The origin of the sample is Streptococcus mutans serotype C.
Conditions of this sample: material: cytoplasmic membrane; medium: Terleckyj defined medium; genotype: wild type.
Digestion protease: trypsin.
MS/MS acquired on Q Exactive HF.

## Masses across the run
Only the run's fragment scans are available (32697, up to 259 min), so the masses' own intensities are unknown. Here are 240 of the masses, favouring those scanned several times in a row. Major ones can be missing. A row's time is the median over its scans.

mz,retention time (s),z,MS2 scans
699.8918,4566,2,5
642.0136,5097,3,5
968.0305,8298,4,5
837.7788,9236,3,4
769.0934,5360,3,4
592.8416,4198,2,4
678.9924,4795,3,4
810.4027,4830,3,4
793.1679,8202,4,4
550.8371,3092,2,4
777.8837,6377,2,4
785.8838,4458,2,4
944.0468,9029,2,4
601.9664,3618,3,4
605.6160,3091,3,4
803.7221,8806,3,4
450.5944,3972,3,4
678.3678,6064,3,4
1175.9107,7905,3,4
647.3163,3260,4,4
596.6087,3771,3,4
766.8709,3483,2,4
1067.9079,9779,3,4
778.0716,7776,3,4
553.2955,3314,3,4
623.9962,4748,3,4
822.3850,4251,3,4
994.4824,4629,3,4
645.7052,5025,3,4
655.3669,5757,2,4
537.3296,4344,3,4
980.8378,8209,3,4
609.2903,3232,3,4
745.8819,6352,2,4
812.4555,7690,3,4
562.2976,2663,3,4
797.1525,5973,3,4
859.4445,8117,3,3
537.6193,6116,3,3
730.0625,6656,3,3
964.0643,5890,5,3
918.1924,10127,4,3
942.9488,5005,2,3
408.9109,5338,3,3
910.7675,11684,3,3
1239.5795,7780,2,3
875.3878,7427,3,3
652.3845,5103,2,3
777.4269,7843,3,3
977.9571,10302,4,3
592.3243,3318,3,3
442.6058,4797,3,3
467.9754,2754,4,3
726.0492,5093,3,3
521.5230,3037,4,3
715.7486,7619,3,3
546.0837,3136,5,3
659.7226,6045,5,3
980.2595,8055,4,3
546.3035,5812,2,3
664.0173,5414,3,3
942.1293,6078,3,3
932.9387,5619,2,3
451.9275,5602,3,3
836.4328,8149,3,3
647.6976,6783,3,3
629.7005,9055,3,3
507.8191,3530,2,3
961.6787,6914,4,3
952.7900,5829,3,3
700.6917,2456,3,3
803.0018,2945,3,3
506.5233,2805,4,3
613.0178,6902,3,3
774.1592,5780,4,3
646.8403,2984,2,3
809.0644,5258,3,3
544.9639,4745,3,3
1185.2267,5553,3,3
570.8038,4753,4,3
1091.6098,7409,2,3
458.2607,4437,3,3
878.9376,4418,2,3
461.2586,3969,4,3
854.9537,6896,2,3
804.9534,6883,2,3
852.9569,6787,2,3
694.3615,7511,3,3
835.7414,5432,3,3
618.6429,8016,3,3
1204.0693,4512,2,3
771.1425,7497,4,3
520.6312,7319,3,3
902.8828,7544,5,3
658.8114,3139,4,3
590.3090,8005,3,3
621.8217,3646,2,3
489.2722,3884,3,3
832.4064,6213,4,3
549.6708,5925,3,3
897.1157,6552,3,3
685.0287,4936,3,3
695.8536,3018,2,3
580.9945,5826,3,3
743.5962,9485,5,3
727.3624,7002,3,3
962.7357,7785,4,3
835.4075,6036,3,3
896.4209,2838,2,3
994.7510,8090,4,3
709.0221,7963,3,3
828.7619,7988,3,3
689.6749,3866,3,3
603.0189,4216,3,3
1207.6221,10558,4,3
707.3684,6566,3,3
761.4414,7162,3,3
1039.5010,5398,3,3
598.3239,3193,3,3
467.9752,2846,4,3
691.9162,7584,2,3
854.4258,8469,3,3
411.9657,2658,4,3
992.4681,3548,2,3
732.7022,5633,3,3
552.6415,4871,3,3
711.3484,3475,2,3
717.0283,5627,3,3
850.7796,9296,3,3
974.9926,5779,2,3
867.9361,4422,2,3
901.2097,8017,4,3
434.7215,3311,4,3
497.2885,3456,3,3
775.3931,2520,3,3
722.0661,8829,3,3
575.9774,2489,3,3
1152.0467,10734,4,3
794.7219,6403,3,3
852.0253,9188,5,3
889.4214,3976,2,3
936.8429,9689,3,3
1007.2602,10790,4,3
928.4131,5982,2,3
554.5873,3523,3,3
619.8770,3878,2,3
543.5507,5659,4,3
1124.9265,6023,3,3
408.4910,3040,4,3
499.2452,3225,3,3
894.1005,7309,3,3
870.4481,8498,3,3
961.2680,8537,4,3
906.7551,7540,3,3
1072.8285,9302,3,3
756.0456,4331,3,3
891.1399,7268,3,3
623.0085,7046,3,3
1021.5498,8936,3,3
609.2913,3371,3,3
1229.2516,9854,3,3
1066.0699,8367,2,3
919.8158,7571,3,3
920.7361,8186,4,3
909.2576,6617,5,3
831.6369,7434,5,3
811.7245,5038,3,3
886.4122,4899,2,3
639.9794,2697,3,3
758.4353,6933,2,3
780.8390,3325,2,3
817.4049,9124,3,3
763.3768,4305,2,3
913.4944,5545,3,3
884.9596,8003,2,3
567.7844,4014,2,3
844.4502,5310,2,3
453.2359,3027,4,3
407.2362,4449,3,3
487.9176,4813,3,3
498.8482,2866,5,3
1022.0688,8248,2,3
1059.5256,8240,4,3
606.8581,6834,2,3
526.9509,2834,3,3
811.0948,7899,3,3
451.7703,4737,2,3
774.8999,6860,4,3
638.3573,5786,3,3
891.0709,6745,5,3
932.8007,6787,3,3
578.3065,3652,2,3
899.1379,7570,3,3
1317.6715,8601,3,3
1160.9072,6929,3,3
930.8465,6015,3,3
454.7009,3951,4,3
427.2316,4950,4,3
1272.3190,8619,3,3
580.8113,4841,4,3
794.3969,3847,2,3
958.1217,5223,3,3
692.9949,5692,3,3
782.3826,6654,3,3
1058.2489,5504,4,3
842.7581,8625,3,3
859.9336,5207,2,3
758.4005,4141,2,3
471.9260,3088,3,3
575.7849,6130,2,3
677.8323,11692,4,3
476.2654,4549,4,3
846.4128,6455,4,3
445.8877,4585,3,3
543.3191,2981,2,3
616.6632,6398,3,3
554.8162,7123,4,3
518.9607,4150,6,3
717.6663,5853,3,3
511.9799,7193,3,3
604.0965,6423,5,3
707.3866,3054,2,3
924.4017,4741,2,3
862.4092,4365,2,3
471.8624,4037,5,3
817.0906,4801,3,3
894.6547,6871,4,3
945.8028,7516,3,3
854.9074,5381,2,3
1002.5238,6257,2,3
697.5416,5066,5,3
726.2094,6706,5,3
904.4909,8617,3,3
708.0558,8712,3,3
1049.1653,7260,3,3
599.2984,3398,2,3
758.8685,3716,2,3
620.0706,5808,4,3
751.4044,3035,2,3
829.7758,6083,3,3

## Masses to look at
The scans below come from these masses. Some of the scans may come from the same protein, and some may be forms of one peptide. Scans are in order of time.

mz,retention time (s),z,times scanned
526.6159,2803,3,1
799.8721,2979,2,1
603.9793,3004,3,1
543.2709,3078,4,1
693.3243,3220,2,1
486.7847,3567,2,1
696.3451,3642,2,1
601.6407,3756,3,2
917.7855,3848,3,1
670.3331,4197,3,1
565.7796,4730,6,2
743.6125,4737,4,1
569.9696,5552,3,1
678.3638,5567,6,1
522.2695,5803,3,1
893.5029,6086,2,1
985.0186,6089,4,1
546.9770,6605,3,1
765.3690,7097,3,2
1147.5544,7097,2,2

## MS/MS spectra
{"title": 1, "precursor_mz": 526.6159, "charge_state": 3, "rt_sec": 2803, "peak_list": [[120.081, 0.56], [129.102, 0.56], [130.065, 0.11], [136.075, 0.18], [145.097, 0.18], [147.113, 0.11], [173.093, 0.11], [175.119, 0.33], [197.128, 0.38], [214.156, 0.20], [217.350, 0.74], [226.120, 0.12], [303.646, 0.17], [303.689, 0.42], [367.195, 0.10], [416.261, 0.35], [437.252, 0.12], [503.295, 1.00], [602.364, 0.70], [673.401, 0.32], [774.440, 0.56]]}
Interpreted peaks: int(TA-CO) (145.097), int(TA) (173.093), y1 (175.119), a2 (214.156), b4-NH3 (367.195), y4 (416.261), b5-H2O (437.252), y5 (503.295), y6 (602.364), y7 (673.401), y8 (774.440)
Peptide candidates:
* QIAAAM[+15.9949]TTTAVSGLAR	90%
From: 2-isopropylmalate synthase (leuA, A0AAX1K392)

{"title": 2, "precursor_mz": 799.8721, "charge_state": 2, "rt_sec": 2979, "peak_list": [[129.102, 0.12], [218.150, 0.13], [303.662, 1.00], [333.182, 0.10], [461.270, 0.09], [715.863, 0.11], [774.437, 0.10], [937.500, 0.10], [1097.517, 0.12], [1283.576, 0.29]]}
Interpreted peaks: y1-H2O (129.102), y2 (218.150), y3 (333.182), y4 (461.270), y7 (774.437), y8 (937.500), y9 (1097.517), y11 (1283.576)
Peptide candidates:
* SDIDAC[+57.0215]YEALKDAK	99%
From: 2-isopropylmalate synthase (leuA, A0AAX1K392)

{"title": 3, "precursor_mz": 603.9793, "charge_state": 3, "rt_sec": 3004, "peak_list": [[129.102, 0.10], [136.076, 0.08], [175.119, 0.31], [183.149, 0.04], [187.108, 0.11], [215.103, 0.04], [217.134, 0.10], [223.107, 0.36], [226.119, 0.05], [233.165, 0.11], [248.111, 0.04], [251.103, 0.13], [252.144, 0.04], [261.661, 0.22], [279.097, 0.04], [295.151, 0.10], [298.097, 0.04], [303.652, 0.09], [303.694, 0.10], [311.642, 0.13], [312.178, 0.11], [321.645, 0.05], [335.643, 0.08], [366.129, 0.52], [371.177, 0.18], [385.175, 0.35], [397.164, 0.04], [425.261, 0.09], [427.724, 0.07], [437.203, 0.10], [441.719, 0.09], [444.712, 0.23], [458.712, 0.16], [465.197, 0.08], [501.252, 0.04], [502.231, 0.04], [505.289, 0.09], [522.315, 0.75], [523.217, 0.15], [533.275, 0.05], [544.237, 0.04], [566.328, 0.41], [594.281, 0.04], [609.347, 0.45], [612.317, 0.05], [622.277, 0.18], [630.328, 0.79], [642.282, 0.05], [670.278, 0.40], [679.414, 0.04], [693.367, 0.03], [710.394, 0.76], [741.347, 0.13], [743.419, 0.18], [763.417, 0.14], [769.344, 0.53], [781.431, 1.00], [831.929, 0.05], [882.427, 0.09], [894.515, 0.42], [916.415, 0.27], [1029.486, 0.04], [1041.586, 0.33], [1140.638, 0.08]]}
Interpreted peaks: y1 (175.119), a2 (217.134), int(PQ) (226.119), y4++ (261.661), y2-NH3 (295.151), int(C[+57.0215]H) (298.097), y2 (312.178), b5++ (335.643), b6++ (385.175), int(C[+57.0215]HV) (397.164), y3 (425.261), b7++ (458.712), y4-NH3 (505.289), y4 (522.315), int(C[+57.0215]HVF) (544.237), y5 (609.347), int(PQC[+57.0215]HV) (622.277), a5 (642.282), b5 (670.278), y6-NH3 (693.367), y6 (710.394), a6 (741.347), y7-H2O (763.417), b6 (769.344), y7 (781.431), y14++ (831.929), y8 (894.515), b7 (916.415), b8 (1029.486), y9 (1041.586), y10 (1140.638)
Peptide candidates:
* FPQC[+57.0215]HVFIATSPIHR	99%
From: 2-isopropylmalate synthase (leuA, A0AAX1K392)

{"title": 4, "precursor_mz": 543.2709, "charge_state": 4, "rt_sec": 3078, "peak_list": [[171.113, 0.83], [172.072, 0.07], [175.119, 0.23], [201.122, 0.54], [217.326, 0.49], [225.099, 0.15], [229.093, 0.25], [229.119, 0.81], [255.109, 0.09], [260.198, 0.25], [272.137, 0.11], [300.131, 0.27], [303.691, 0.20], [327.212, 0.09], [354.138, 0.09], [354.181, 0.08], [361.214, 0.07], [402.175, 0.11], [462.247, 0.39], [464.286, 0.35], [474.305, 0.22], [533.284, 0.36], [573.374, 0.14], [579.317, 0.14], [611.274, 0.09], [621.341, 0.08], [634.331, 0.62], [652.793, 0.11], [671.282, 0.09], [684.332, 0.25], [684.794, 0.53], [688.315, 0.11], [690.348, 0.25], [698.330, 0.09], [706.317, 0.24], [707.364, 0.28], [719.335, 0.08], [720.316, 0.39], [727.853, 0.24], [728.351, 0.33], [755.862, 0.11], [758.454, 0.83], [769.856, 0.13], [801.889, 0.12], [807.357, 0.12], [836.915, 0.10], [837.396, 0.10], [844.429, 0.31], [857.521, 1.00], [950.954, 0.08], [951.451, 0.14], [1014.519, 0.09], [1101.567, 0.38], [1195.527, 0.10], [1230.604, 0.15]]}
Interpreted peaks: b2 (171.113), int(GGN) (229.093), y2 (260.198), int(GGNA) (300.131), int(SHE) (354.138), y4 (464.286), y5 (579.317), y12++ (684.332), y6-NH3 (690.348), y6 (707.364), y13-NH3++ (719.335), y13++ (727.853), y13++ isotope (728.351), y15++ (836.915), y7 (844.429), y18++ (950.954), y18++ isotope (951.451), y9 (1014.519), y10 (1101.567), b13-H2O (1195.527), y11 (1230.604)
Peptide candidates:
* AVVGGNAFSHESGIHQDGFLK	99%
From: 2-isopropylmalate synthase (leuA, A0AAX1K392)
Likely co-fragmented peptide: RGLM[+15.9949]TDDDRYEAVTATWR (4+), giving y1 (175.119), b3 (327.212), y3 (462.247), y4 (533.284), y5 (634.331)

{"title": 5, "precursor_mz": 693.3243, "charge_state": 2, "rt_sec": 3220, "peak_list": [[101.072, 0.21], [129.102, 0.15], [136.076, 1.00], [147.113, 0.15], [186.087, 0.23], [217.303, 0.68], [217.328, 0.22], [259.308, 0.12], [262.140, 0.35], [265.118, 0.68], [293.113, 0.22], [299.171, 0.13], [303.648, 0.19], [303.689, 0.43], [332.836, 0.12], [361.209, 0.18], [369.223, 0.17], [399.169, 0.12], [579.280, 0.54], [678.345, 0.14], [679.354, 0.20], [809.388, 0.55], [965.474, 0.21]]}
Interpreted peaks: imm(Q) (101.072), y1-H2O (129.102), imm(Y) (136.076), y1 (147.113), int(QG) (186.087), y2 (262.140), a2 (265.118), b2 (293.113), y3 (361.209), y5 (579.280), y6 (678.345), y7 (809.388), y9 (965.474)
Peptide candidates:
* YEQGVMVSMVDK	99%
From: YrdC-like domain-containing protein (SMU_1377c, Q8DTG7)

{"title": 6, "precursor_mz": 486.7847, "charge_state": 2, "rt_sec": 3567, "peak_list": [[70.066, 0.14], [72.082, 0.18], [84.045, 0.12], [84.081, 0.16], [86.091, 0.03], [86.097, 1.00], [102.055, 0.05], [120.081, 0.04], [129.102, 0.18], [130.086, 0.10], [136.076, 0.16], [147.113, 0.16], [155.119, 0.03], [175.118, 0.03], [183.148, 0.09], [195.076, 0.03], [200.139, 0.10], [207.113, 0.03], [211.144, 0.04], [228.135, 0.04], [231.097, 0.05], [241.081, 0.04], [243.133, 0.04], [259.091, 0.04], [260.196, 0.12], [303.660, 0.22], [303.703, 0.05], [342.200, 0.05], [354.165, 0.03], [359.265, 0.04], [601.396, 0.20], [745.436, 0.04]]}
Interpreted peaks: imm(V) (72.082), imm(E-H2O) (84.045), imm(K-NH3) (84.081), imm(L/I) (86.097), a1 (102.055), y1-H2O (129.102), y1-NH3 (130.086), y1 (147.113), a2 (231.097), b2-H2O (241.081), int(EI) (243.133), b2 (259.091), y2 (260.196), int(LEV) (342.200), b3-H2O (354.165), y3 (359.265), y5 (601.396)
Peptide candidates:
* EEILEVIK	99%
From: 2-isopropylmalate synthase (leuA, A0AAX1K392)

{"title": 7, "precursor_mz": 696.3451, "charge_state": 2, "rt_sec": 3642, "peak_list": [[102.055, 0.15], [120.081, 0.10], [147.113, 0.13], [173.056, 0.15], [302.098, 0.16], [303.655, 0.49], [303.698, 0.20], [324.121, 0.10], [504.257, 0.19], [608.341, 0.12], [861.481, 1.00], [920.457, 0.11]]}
Interpreted peaks: imm(E) (102.055), imm(F) (120.081), y1 (147.113), b2 (173.056), b3 (302.098), y5 (608.341), y8 (861.481)
Peptide candidates:
* DGEQTPGVNFSIK	90%
From: 2-isopropylmalate synthase (leuA, A0AAX1K392)

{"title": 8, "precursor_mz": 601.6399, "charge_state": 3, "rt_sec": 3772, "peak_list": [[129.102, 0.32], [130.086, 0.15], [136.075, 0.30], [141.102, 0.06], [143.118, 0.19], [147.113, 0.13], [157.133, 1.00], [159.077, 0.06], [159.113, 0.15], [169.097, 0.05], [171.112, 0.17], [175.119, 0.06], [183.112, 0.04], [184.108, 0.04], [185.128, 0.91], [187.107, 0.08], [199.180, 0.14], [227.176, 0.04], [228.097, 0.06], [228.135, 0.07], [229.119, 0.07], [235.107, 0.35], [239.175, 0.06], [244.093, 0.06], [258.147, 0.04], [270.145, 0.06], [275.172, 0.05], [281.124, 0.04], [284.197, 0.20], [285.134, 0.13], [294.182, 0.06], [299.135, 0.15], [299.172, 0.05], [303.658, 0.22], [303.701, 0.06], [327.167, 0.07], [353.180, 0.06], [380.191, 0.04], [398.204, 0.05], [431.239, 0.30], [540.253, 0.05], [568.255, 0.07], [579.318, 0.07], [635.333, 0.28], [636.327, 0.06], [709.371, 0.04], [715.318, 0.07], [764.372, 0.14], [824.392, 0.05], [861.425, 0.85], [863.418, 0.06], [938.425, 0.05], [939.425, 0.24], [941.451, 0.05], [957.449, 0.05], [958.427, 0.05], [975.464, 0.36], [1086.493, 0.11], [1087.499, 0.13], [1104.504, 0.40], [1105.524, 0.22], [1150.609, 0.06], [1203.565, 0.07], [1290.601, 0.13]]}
Interpreted peaks: y1-H2O (129.102), y1-NH3 (130.086), int(VA-CO) (143.118), y1 (147.113), a2 (157.133), int(GT) (159.077), int(SV-CO) (159.113), int(SV-H2O) (169.097), int(VA) (171.112), b2 (185.128), int(SV) (187.107), int(VAG) (228.135), int(VE) (229.119), int(EN) (244.093), b3 (284.197), int(FH) (285.134), y2 (294.182), y3 (431.239), int(PEGFH) (568.255), y5 (635.333), int(PEGFHF) (715.318), y6 (764.372), y7 (861.425), y8-H2O (957.449), y8-NH3 (958.427), y8 (975.464), y9-H2O (1086.493), y9-NH3 (1087.499), y9 (1104.504), y10 (1203.565), y11 (1290.601)
Peptide candidates:
* ALVAGTSVENPEGFHFK	99%
From: 2-isopropylmalate synthase (leuA, A0AAX1K392)

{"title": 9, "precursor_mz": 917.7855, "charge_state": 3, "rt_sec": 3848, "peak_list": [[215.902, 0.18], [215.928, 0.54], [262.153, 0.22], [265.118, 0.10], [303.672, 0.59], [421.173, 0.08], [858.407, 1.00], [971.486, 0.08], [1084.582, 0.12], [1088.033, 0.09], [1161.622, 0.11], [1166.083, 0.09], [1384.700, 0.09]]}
Interpreted peaks: y2 (262.153), a2 (265.118), b3 (421.173), y8 (858.407), y9 (971.486), y10 (1084.582), y20++ (1088.033), y22++ (1166.083), y13 (1384.700)
Peptide candidates:
* YEQGVMVSMVDKDGKLIPQQGADSR	90%
From: YrdC-like domain-containing protein (SMU_1377c, Q8DTG7)

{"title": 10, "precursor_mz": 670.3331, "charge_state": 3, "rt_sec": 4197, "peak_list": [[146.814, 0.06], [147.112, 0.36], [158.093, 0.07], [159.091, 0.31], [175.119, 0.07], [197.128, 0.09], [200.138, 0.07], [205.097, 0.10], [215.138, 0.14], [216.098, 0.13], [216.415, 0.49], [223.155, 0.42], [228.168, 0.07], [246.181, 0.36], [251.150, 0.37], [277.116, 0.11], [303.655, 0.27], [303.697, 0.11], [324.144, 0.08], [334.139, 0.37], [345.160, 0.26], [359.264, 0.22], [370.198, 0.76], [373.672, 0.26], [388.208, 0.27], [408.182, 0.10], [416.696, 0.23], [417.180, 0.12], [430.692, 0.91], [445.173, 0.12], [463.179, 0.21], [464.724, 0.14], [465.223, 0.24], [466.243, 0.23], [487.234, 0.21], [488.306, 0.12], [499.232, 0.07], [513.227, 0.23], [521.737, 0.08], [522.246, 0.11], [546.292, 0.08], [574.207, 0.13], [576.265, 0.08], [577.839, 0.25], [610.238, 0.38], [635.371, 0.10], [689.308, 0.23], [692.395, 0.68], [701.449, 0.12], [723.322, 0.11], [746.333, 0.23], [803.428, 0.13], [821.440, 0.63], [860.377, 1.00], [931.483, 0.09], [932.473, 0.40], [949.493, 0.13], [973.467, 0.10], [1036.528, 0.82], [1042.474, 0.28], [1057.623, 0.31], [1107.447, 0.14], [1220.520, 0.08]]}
Interpreted peaks: y1 (147.112), imm(W) (159.091), int(GF) (205.097), int(SQ) (216.098), a2 (223.155), y2-H2O (228.168), y2 (246.181), b2 (251.150), int(FE) (277.116), int(HW) (324.144), int(EGF) (334.139), b5++ (345.160), y3 (359.264), b3-H2O (370.198), b6++ (373.672), b3 (388.208), b7++ (430.692), int(EGFE) (463.179), y8-H2O++ (466.243), b8++ (487.234), y4 (488.306), y5 (635.371), b5 (689.308), y6 (692.395), b6 (746.333), y7-H2O (803.428), y7 (821.440), b7 (860.377), y8-H2O (931.483), y8-NH3 (932.473), y8 (949.493), b8 (973.467), y9 (1036.528), b9-H2O (1042.474)
Peptide candidates:
* HIHWDGNLSQEGFEIVK	99%
From: YrdC-like domain-containing protein (SMU_1377c, Q8DTG7)

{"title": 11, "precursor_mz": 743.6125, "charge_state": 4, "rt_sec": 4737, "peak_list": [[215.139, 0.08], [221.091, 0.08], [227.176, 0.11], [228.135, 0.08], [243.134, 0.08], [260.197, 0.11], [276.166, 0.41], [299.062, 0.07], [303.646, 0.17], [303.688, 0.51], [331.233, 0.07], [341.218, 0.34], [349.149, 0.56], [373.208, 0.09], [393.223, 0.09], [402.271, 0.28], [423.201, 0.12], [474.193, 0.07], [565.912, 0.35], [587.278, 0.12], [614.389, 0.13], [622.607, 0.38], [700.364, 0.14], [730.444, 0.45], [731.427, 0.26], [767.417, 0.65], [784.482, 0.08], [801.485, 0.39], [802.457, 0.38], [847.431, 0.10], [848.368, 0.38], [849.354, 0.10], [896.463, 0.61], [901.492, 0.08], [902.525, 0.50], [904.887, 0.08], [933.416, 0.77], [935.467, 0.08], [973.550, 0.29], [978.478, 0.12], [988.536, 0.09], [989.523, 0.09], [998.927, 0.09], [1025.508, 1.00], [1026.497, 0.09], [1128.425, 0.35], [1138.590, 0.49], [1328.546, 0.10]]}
Interpreted peaks: y2 (260.197), y3 (331.233), y4 (402.271), b4 (474.193), b14+++ (565.912), b5 (587.278), b16+++ (622.607), b6 (700.364), y7 (730.444), y8 (801.485), b7 (847.431), b14++ (848.368), y9 (902.525), b16++ (933.416), y10 (973.550), b17++ (998.927)
Peptide candidates:
* SDRDIIFSPHC[+57.0215]HDDLGMATANTLAAIK as its M+2 isotope	99%
From: 2-isopropylmalate synthase (leuA, A0AAX1K392)

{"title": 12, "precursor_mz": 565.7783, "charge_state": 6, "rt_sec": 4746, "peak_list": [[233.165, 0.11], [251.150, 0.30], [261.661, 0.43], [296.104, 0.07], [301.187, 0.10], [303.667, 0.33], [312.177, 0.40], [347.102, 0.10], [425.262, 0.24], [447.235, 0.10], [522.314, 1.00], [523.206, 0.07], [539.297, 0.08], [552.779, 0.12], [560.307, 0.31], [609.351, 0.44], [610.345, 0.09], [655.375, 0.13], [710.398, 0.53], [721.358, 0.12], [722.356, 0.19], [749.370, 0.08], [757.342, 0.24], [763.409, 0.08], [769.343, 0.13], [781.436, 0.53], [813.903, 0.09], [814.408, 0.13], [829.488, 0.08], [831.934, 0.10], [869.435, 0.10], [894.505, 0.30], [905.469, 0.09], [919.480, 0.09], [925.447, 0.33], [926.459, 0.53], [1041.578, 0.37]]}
Against scan 3, the neutral mass is about 1579.71 Da heavier. Recurring here: scan 3's y4, y4++, y5, y6, y7, y8, y9 and y14++.
Interpreted peaks: int(IH) (251.150), y4++ (261.661), y2 (312.177), int(DAC[+57.0215]) (347.102), y3 (425.262), y4 (522.314), int(PQC[+57.0215]H) (523.206), y5 (609.351), y6 (710.398), y7-H2O (763.409), int(PQC[+57.0215]HVF) (769.343), y7 (781.436), y14++ (831.934), y8 (894.505), y15++ (905.469), y9 (1041.578)
Peptide candidates:
* SDIDAC[+57.0215]YEALKDAKFPQC[+57.0215]HVFIATSPIHR	90%
From: 2-isopropylmalate synthase (leuA, A0AAX1K392)

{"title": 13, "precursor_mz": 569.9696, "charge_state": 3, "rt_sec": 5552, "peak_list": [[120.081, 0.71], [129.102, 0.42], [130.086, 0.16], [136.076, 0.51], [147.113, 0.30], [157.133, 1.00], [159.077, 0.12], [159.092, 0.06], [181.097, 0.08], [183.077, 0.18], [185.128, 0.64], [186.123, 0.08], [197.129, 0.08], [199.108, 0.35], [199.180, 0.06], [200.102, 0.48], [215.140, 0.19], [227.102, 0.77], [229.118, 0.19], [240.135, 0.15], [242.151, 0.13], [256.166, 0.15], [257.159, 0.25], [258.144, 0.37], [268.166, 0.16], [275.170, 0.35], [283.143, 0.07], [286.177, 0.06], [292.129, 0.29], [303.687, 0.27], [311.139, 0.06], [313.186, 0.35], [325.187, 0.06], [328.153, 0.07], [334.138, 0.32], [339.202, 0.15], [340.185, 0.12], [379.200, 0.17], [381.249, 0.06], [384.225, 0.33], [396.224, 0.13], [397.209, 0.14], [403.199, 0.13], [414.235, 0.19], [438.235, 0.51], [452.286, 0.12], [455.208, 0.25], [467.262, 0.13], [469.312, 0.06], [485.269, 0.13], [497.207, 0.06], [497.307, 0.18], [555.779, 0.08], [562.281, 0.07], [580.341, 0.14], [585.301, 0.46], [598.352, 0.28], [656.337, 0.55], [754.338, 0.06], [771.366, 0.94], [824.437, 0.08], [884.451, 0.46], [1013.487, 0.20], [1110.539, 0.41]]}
Interpreted peaks: imm(F) (120.081), y1-H2O (129.102), y1-NH3 (130.086), imm(Y) (136.076), y1 (147.113), a2 (157.133), int(TP-H2O) (181.097), b2 (185.128), int(LT-H2O) (197.129), int(TP) (199.108), int(AQ) (200.102), int(LT) (215.140), int(PE) (227.102), int(ID) (229.118), int(QL) (242.151), b3 (256.166), y2-H2O (257.159), y2-NH3 (258.144), y2 (275.170), int(FY-CO) (283.143), int(YQ) (292.129), int(FY) (311.139), int(LAQ) (313.186), int(DAF) (334.138), int(PEI) (340.185), b4 (384.225), int(AQLT) (414.235), y3 (438.235), a5 (469.312), b5 (497.307), y9++ (555.779), b6-H2O (580.341), y4 (585.301), b6 (598.352), y5 (656.337), y6-NH3 (754.338), y6 (771.366), y7 (884.451), y8 (1013.487), y9 (1110.539)
Peptide candidates:
* ALAQLTPEIDAFYQK	99%
From: YrdC-like domain-containing protein (SMU_1377c, Q8DTG7)

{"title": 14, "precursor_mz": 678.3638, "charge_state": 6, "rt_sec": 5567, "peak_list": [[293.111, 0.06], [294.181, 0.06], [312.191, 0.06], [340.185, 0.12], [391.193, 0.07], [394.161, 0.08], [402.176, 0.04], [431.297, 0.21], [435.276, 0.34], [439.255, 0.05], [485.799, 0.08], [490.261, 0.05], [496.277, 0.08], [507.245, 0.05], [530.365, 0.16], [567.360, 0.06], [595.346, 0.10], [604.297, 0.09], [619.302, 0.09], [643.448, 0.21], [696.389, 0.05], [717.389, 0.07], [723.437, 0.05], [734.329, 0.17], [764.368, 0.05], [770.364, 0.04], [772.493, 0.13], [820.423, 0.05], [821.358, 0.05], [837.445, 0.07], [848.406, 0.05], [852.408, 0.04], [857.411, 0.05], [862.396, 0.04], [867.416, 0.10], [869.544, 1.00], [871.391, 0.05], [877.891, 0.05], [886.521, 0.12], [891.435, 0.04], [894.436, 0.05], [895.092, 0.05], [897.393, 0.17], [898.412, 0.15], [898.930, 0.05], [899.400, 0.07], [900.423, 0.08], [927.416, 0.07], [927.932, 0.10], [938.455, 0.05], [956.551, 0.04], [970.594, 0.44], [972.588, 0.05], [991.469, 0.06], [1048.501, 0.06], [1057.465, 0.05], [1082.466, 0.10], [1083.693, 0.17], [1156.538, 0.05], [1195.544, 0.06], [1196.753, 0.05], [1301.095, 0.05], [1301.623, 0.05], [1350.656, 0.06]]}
Interpreted peaks: int(YE) (293.111), int(PLT-H2O) (294.181), int(PLT) (312.191), int(PEL) (340.185), int(TYE) (394.161), y4 (431.297), y8++ (435.276), int(PELV) (439.255), y9++ (485.799), int(PELVG) (496.277), int(LTYE) (507.245), y5 (530.365), int(PELVGV) (595.346), int(PLTYE) (604.297), y6 (643.448), y7 (772.493), y8 (869.544), y9 (970.594), b12 (1156.538), b13-H2O (1195.544), y11 (1196.753)
Peptide candidates:
* AVVGGNAFSHESGIHQDGFLKNPLTYEIITPELVGVKK	60%
From: 2-isopropylmalate synthase (leuA, A0AAX1K392), if the peptide is right

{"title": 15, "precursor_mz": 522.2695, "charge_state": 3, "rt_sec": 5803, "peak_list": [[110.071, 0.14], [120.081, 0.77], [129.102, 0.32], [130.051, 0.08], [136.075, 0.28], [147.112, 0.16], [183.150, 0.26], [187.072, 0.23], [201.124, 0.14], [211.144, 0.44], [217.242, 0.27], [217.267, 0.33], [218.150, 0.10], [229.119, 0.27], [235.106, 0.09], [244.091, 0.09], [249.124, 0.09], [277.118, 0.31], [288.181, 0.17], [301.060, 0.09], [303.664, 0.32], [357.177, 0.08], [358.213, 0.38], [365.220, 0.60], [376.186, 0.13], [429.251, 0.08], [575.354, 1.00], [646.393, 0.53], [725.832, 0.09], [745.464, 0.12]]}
Interpreted peaks: imm(F) (120.081), y1-H2O (129.102), y1 (147.112), int(PL-CO) (183.150), int(EG) (187.072), a2 (201.124), int(PL) (211.144), y2 (218.150), b2 (229.119), int(FE-CO) (249.124), int(FE) (277.118), y5++ (288.181), int(GEVA) (357.177), int(PLF) (358.213), y3 (365.220), b3 (376.186), int(APLF) (429.251), y5 (575.354), y6 (646.393), y7 (745.464)
Peptide candidates:
* LDFEEGEVAPLFAK	99%
From: 2-isopropylmalate synthase (leuA, A0AAX1K392)

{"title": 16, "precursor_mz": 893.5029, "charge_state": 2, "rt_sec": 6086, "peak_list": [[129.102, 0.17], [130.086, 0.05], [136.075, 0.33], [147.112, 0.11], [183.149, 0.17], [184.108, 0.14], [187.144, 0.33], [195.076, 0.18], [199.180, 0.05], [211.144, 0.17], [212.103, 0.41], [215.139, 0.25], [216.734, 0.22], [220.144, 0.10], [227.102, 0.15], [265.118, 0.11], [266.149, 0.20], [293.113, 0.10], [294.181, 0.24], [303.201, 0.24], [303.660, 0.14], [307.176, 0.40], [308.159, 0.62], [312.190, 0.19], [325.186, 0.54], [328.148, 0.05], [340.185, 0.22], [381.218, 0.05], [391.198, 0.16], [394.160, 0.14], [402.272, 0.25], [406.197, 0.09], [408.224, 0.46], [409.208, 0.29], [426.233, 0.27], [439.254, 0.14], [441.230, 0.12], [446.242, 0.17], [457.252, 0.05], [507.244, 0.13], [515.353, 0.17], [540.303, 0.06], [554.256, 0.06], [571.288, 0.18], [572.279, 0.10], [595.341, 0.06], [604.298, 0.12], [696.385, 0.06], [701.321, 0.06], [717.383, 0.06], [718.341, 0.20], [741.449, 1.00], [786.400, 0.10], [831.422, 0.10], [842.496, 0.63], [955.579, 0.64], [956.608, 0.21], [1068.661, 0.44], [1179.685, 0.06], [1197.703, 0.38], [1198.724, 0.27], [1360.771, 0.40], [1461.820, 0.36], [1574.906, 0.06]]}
Interpreted peaks: y1-H2O (129.102), y1-NH3 (130.086), imm(Y) (136.075), y1 (147.112), int(PL-CO) (183.149), a2 (184.108), int(LT-CO) (187.144), b2-NH3 (195.076), int(PL) (211.144), b2 (212.103), int(LT) (215.139), int(PE) (227.102), int(TY) (265.118), int(YE) (293.113), int(PLT-H2O) (294.181), y3 (303.201), b3-H2O (307.176), b3-NH3 (308.159), int(PLT) (312.190), b3 (325.186), int(TPE) (328.148), int(PEL) (340.185), int(TYE) (394.160), y4 (402.272), int(YEI) (406.197), b4-H2O (408.224), b4-NH3 (409.208), b4 (426.233), int(PELV) (439.254), int(ITPE) (441.230), int(LTYE) (507.244), y5 (515.353), b5-H2O (571.288), int(PELVGV) (595.341), int(PLTYE) (604.298), int(PLTYEI) (717.383), b6 (718.341), y7 (741.449), b7 (831.422), y8 (842.496), y9 (955.579), y10 (1068.661), y11-H2O (1179.685), y11 (1197.703), y12 (1360.771), y13 (1461.820), y14 (1574.906)
Peptide candidates:
* NPLTYEIITPELVGVK	99%
From: 2-isopropylmalate synthase (leuA, A0AAX1K392)

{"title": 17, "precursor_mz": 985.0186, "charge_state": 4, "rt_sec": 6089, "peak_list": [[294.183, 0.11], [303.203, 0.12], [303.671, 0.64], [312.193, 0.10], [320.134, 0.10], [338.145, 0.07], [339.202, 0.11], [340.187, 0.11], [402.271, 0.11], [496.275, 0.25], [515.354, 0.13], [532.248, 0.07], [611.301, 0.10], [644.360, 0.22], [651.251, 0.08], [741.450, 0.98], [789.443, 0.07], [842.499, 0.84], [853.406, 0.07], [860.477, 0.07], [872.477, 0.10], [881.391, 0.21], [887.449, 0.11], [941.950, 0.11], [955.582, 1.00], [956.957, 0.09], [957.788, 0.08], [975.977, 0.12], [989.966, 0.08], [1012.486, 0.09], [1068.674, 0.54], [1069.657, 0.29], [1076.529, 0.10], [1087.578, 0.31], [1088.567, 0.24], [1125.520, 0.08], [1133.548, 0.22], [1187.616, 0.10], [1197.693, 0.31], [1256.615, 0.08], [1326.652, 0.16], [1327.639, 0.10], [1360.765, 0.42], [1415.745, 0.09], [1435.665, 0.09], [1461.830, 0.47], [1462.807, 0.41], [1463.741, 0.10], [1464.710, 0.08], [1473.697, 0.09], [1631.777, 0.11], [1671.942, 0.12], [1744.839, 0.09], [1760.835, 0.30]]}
Against scan 16, the neutral mass is about 2151.05 Da heavier. Recurring here: that scan's y5, y7, y8, y9, y10, y11, y12 and y13.
Interpreted peaks: int(PLT-H2O) (294.183), y3 (303.203), int(PLT) (312.193), int(PEL) (340.187), y4 (402.271), int(PELVG) (496.275), y5 (515.354), y7 (741.450), y8 (842.499), y9 (955.582), b20++ (1012.486), y10 (1068.674), b21++ (1076.529), b22++ (1133.548), y11 (1197.693), b14 (1326.652), y12 (1360.765), y13 (1461.830), y15 (1671.942)
Peptide candidates:
* AVVGGNAFSHESGIHQDGFLKNPLTYEIITPELVGVK	90%
From: 2-isopropylmalate synthase (leuA, A0AAX1K392)

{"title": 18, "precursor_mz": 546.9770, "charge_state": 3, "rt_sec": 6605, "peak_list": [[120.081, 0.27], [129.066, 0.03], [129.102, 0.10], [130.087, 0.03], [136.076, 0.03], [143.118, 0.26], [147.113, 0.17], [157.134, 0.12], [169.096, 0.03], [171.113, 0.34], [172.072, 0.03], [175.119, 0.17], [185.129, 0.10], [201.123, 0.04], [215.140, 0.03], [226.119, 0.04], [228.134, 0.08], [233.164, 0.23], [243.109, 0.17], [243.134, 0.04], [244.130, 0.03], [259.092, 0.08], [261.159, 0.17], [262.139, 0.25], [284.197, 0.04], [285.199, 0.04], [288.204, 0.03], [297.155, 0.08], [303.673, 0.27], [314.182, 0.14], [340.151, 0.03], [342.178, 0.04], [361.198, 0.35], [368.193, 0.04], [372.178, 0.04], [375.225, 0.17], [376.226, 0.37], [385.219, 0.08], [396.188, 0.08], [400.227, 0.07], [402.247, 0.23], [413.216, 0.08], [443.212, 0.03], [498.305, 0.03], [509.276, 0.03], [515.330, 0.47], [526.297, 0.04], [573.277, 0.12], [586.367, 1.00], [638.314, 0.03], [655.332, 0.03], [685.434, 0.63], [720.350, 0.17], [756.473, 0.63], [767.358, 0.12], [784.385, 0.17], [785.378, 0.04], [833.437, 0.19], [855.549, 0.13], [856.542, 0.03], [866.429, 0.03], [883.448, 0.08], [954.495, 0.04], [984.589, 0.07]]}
Interpreted peaks: b2 (129.066), int(VA-CO) (143.118), int(AL-CO) (157.134), int(VA) (171.113), int(GN) (172.072), y1 (175.119), int(AL) (185.129), int(LE-CO) (215.140), int(LN) (228.134), b3 (243.109), int(LE) (243.134), int(EE) (259.092), int(VAL) (284.197), y2 (288.204), a4 (314.182), b4 (342.178), int(LEE) (372.178), y3-NH3 (385.219), b5-NH3 (396.188), y3 (402.247), b5 (413.216), int(ALEE) (443.212), y4-NH3 (498.305), b6-NH3 (509.276), y4 (515.330), b6 (526.297), y5 (586.367), b7-NH3 (638.314), y6 (685.434), y7 (756.473), b8-NH3 (767.358), b8 (784.385), y8 (855.549), b9-NH3 (866.429), b9 (883.448), b10 (954.495), y9 (984.589)
Peptide candidates:
* AGNVALEEVAVALNIR	99%
From: 2-isopropylmalate synthase (leuA, A0AAX1K392)

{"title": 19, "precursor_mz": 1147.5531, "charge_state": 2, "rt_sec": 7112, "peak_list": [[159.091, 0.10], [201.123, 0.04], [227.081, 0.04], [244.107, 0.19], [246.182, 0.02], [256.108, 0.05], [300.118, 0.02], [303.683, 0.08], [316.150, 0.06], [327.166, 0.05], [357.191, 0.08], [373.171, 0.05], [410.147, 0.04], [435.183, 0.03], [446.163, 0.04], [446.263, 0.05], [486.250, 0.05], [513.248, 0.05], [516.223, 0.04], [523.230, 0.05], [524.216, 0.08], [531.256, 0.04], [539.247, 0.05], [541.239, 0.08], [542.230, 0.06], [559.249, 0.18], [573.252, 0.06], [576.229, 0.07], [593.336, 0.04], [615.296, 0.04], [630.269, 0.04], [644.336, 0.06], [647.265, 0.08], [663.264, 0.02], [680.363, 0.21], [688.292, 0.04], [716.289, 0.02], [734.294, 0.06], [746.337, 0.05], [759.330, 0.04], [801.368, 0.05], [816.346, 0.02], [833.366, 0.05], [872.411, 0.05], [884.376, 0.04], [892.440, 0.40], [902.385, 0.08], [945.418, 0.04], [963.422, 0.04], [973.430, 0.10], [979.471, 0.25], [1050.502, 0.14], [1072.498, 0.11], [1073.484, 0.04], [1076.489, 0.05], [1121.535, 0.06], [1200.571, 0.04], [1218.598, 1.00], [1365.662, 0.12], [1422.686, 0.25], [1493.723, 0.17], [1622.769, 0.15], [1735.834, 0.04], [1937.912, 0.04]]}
Interpreted peaks: imm(W) (159.091), int(IS) (201.123), b2 (244.107), y2 (246.182), int(SPD) (300.118), int(ISD) (316.150), int(PAAS) (327.166), b3 (357.191), int(GISD) (373.171), y4 (446.263), a5 (531.256), int(PAASPD) (539.247), b5-H2O (541.239), b5 (559.249), int(PDSFE) (576.229), y5 (593.336), int(PDSFEA) (647.265), y6 (680.363), b7 (801.368), b8 (872.411), y8 (892.440), y9 (979.471), y10 (1050.502), b10 (1076.489), y11 (1121.535), y12-H2O (1200.571), y12 (1218.598), y13 (1365.662), y14 (1422.686), y15 (1493.723), y16 (1622.769), y17 (1735.834), y19 (1937.912)
Peptide candidates:
* WGISDIEAGFPAASPDSFEAVK	99%
From: 2-isopropylmalate synthase (leuA, A0AAX1K392)

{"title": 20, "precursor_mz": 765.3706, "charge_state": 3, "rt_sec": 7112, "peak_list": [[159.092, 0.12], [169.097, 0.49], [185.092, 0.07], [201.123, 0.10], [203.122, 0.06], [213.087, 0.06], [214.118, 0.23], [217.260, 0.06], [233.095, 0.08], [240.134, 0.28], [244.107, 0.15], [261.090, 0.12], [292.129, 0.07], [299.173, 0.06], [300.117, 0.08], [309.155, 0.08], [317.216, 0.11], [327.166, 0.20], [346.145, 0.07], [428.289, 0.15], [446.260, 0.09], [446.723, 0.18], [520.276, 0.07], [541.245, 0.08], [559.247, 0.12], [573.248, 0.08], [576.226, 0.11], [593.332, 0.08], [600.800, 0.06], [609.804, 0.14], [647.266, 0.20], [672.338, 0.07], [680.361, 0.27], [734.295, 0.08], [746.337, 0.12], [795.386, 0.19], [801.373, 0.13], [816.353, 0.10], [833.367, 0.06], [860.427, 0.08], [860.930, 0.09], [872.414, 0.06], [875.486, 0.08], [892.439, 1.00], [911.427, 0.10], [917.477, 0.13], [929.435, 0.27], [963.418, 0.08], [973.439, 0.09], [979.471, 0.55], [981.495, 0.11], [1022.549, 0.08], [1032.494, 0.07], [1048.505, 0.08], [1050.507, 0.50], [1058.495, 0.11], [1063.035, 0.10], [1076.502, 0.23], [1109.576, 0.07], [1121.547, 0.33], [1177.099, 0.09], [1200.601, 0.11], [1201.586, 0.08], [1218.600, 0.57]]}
Same neutral mass as scan 19, at another charge and at about the same time. The peaks in common include that scan's y4, y5, y6, y8, y9, y10, y11 and y12.
Interpreted peaks: imm(W) (159.092), int(PA) (169.097), int(SP) (185.092), int(IS) (201.123), int(PD) (213.087), int(PAA) (240.134), b2 (244.107), int(SPD) (300.117), y3 (317.216), int(PAAS) (327.166), y4 (446.260), y8++ (446.723), b5-H2O (541.245), b5 (559.247), int(PDSFE) (576.226), y5 (593.332), y12-H2O++ (600.800), y12++ (609.804), int(PDSFEA) (647.266), b6 (672.338), y6 (680.361), y7 (795.386), b7 (801.373), b8 (872.414), y8 (892.439), b9-H2O (911.427), b9 (929.435), y9 (979.471), y10-H2O (1032.494), a10 (1048.505), y10 (1050.507), b10-H2O (1058.495), b10 (1076.502), y11 (1121.547), y12 (1218.600)
Peptide candidates:
* WGISDIEAGFPAASPDSFEAVK	99%
From: 2-isopropylmalate synthase (leuA, A0AAX1K392)

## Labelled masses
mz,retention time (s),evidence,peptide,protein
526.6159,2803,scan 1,QIAAAM[+15.9949]TTTAVSGLAR,leuA
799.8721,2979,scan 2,SDIDAC[+57.0215]YEALKDAK,leuA
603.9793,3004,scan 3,FPQC[+57.0215]HVFIATSPIHR,leuA
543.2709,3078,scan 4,AVVGGNAFSHESGIHQDGFLK,leuA
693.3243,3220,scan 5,YEQGVMVSMVDK,YrdC-like domain-containing protein (Q8DTG7)
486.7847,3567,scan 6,EEILEVIK,leuA
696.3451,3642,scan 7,DGEQTPGVNFSIK,leuA
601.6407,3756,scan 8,ALVAGTSVENPEGFHFK,leuA
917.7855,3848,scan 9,YEQGVMVSMVDKDGKLIPQQGADSR,YrdC-like domain-containing protein (Q8DTG7)
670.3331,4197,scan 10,HIHWDGNLSQEGFEIVK,YrdC-like domain-containing protein (Q8DTG7)
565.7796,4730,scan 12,SDIDAC[+57.0215]YEALKDAKFPQC[+57.0215]HVFIATSPIHR,leuA
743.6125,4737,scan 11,SDRDIIFSPHC[+57.0215]HDDLGMATANTLAAIK as its M+2 isotope,leuA
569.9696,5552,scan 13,ALAQLTPEIDAFYQK,YrdC-like domain-containing protein (Q8DTG7)
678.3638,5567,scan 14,AVVGGNAFSHESGIHQDGFLKNPLTYEIITPELVGVKK (uncertain),"leuA, if the peptide is right"
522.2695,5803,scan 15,LDFEEGEVAPLFAK,leuA
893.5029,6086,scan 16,NPLTYEIITPELVGVK,leuA
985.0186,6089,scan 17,AVVGGNAFSHESGIHQDGFLKNPLTYEIITPELVGVK,leuA
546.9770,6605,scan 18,AGNVALEEVAVALNIR,leuA
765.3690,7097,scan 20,WGISDIEAGFPAASPDSFEAVK,leuA
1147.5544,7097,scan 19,WGISDIEAGFPAASPDSFEAVK,leuA

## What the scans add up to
- Scans 1, 2, 3, 4, 6, 7, 8, 11, 12, 15, 16, 17, 18, 19 and 20: 14 peptides of 2-isopropylmalate synthase (leuA, A0AAX1K392). These scans cover residues 13-25, 37-74, 78-106, 115-122, 192-218, 235-250, 285-321, 345-358 and 376-392 of its 521 residues. Scan 14 may belong here too.
- Scans 5, 9, 10 and 13: 4 peptides of YrdC-like domain-containing protein (SMU_1377c, Q8DTG7). These scans cover residues 4-20, 71-85 and 200-224 of its 261 residues.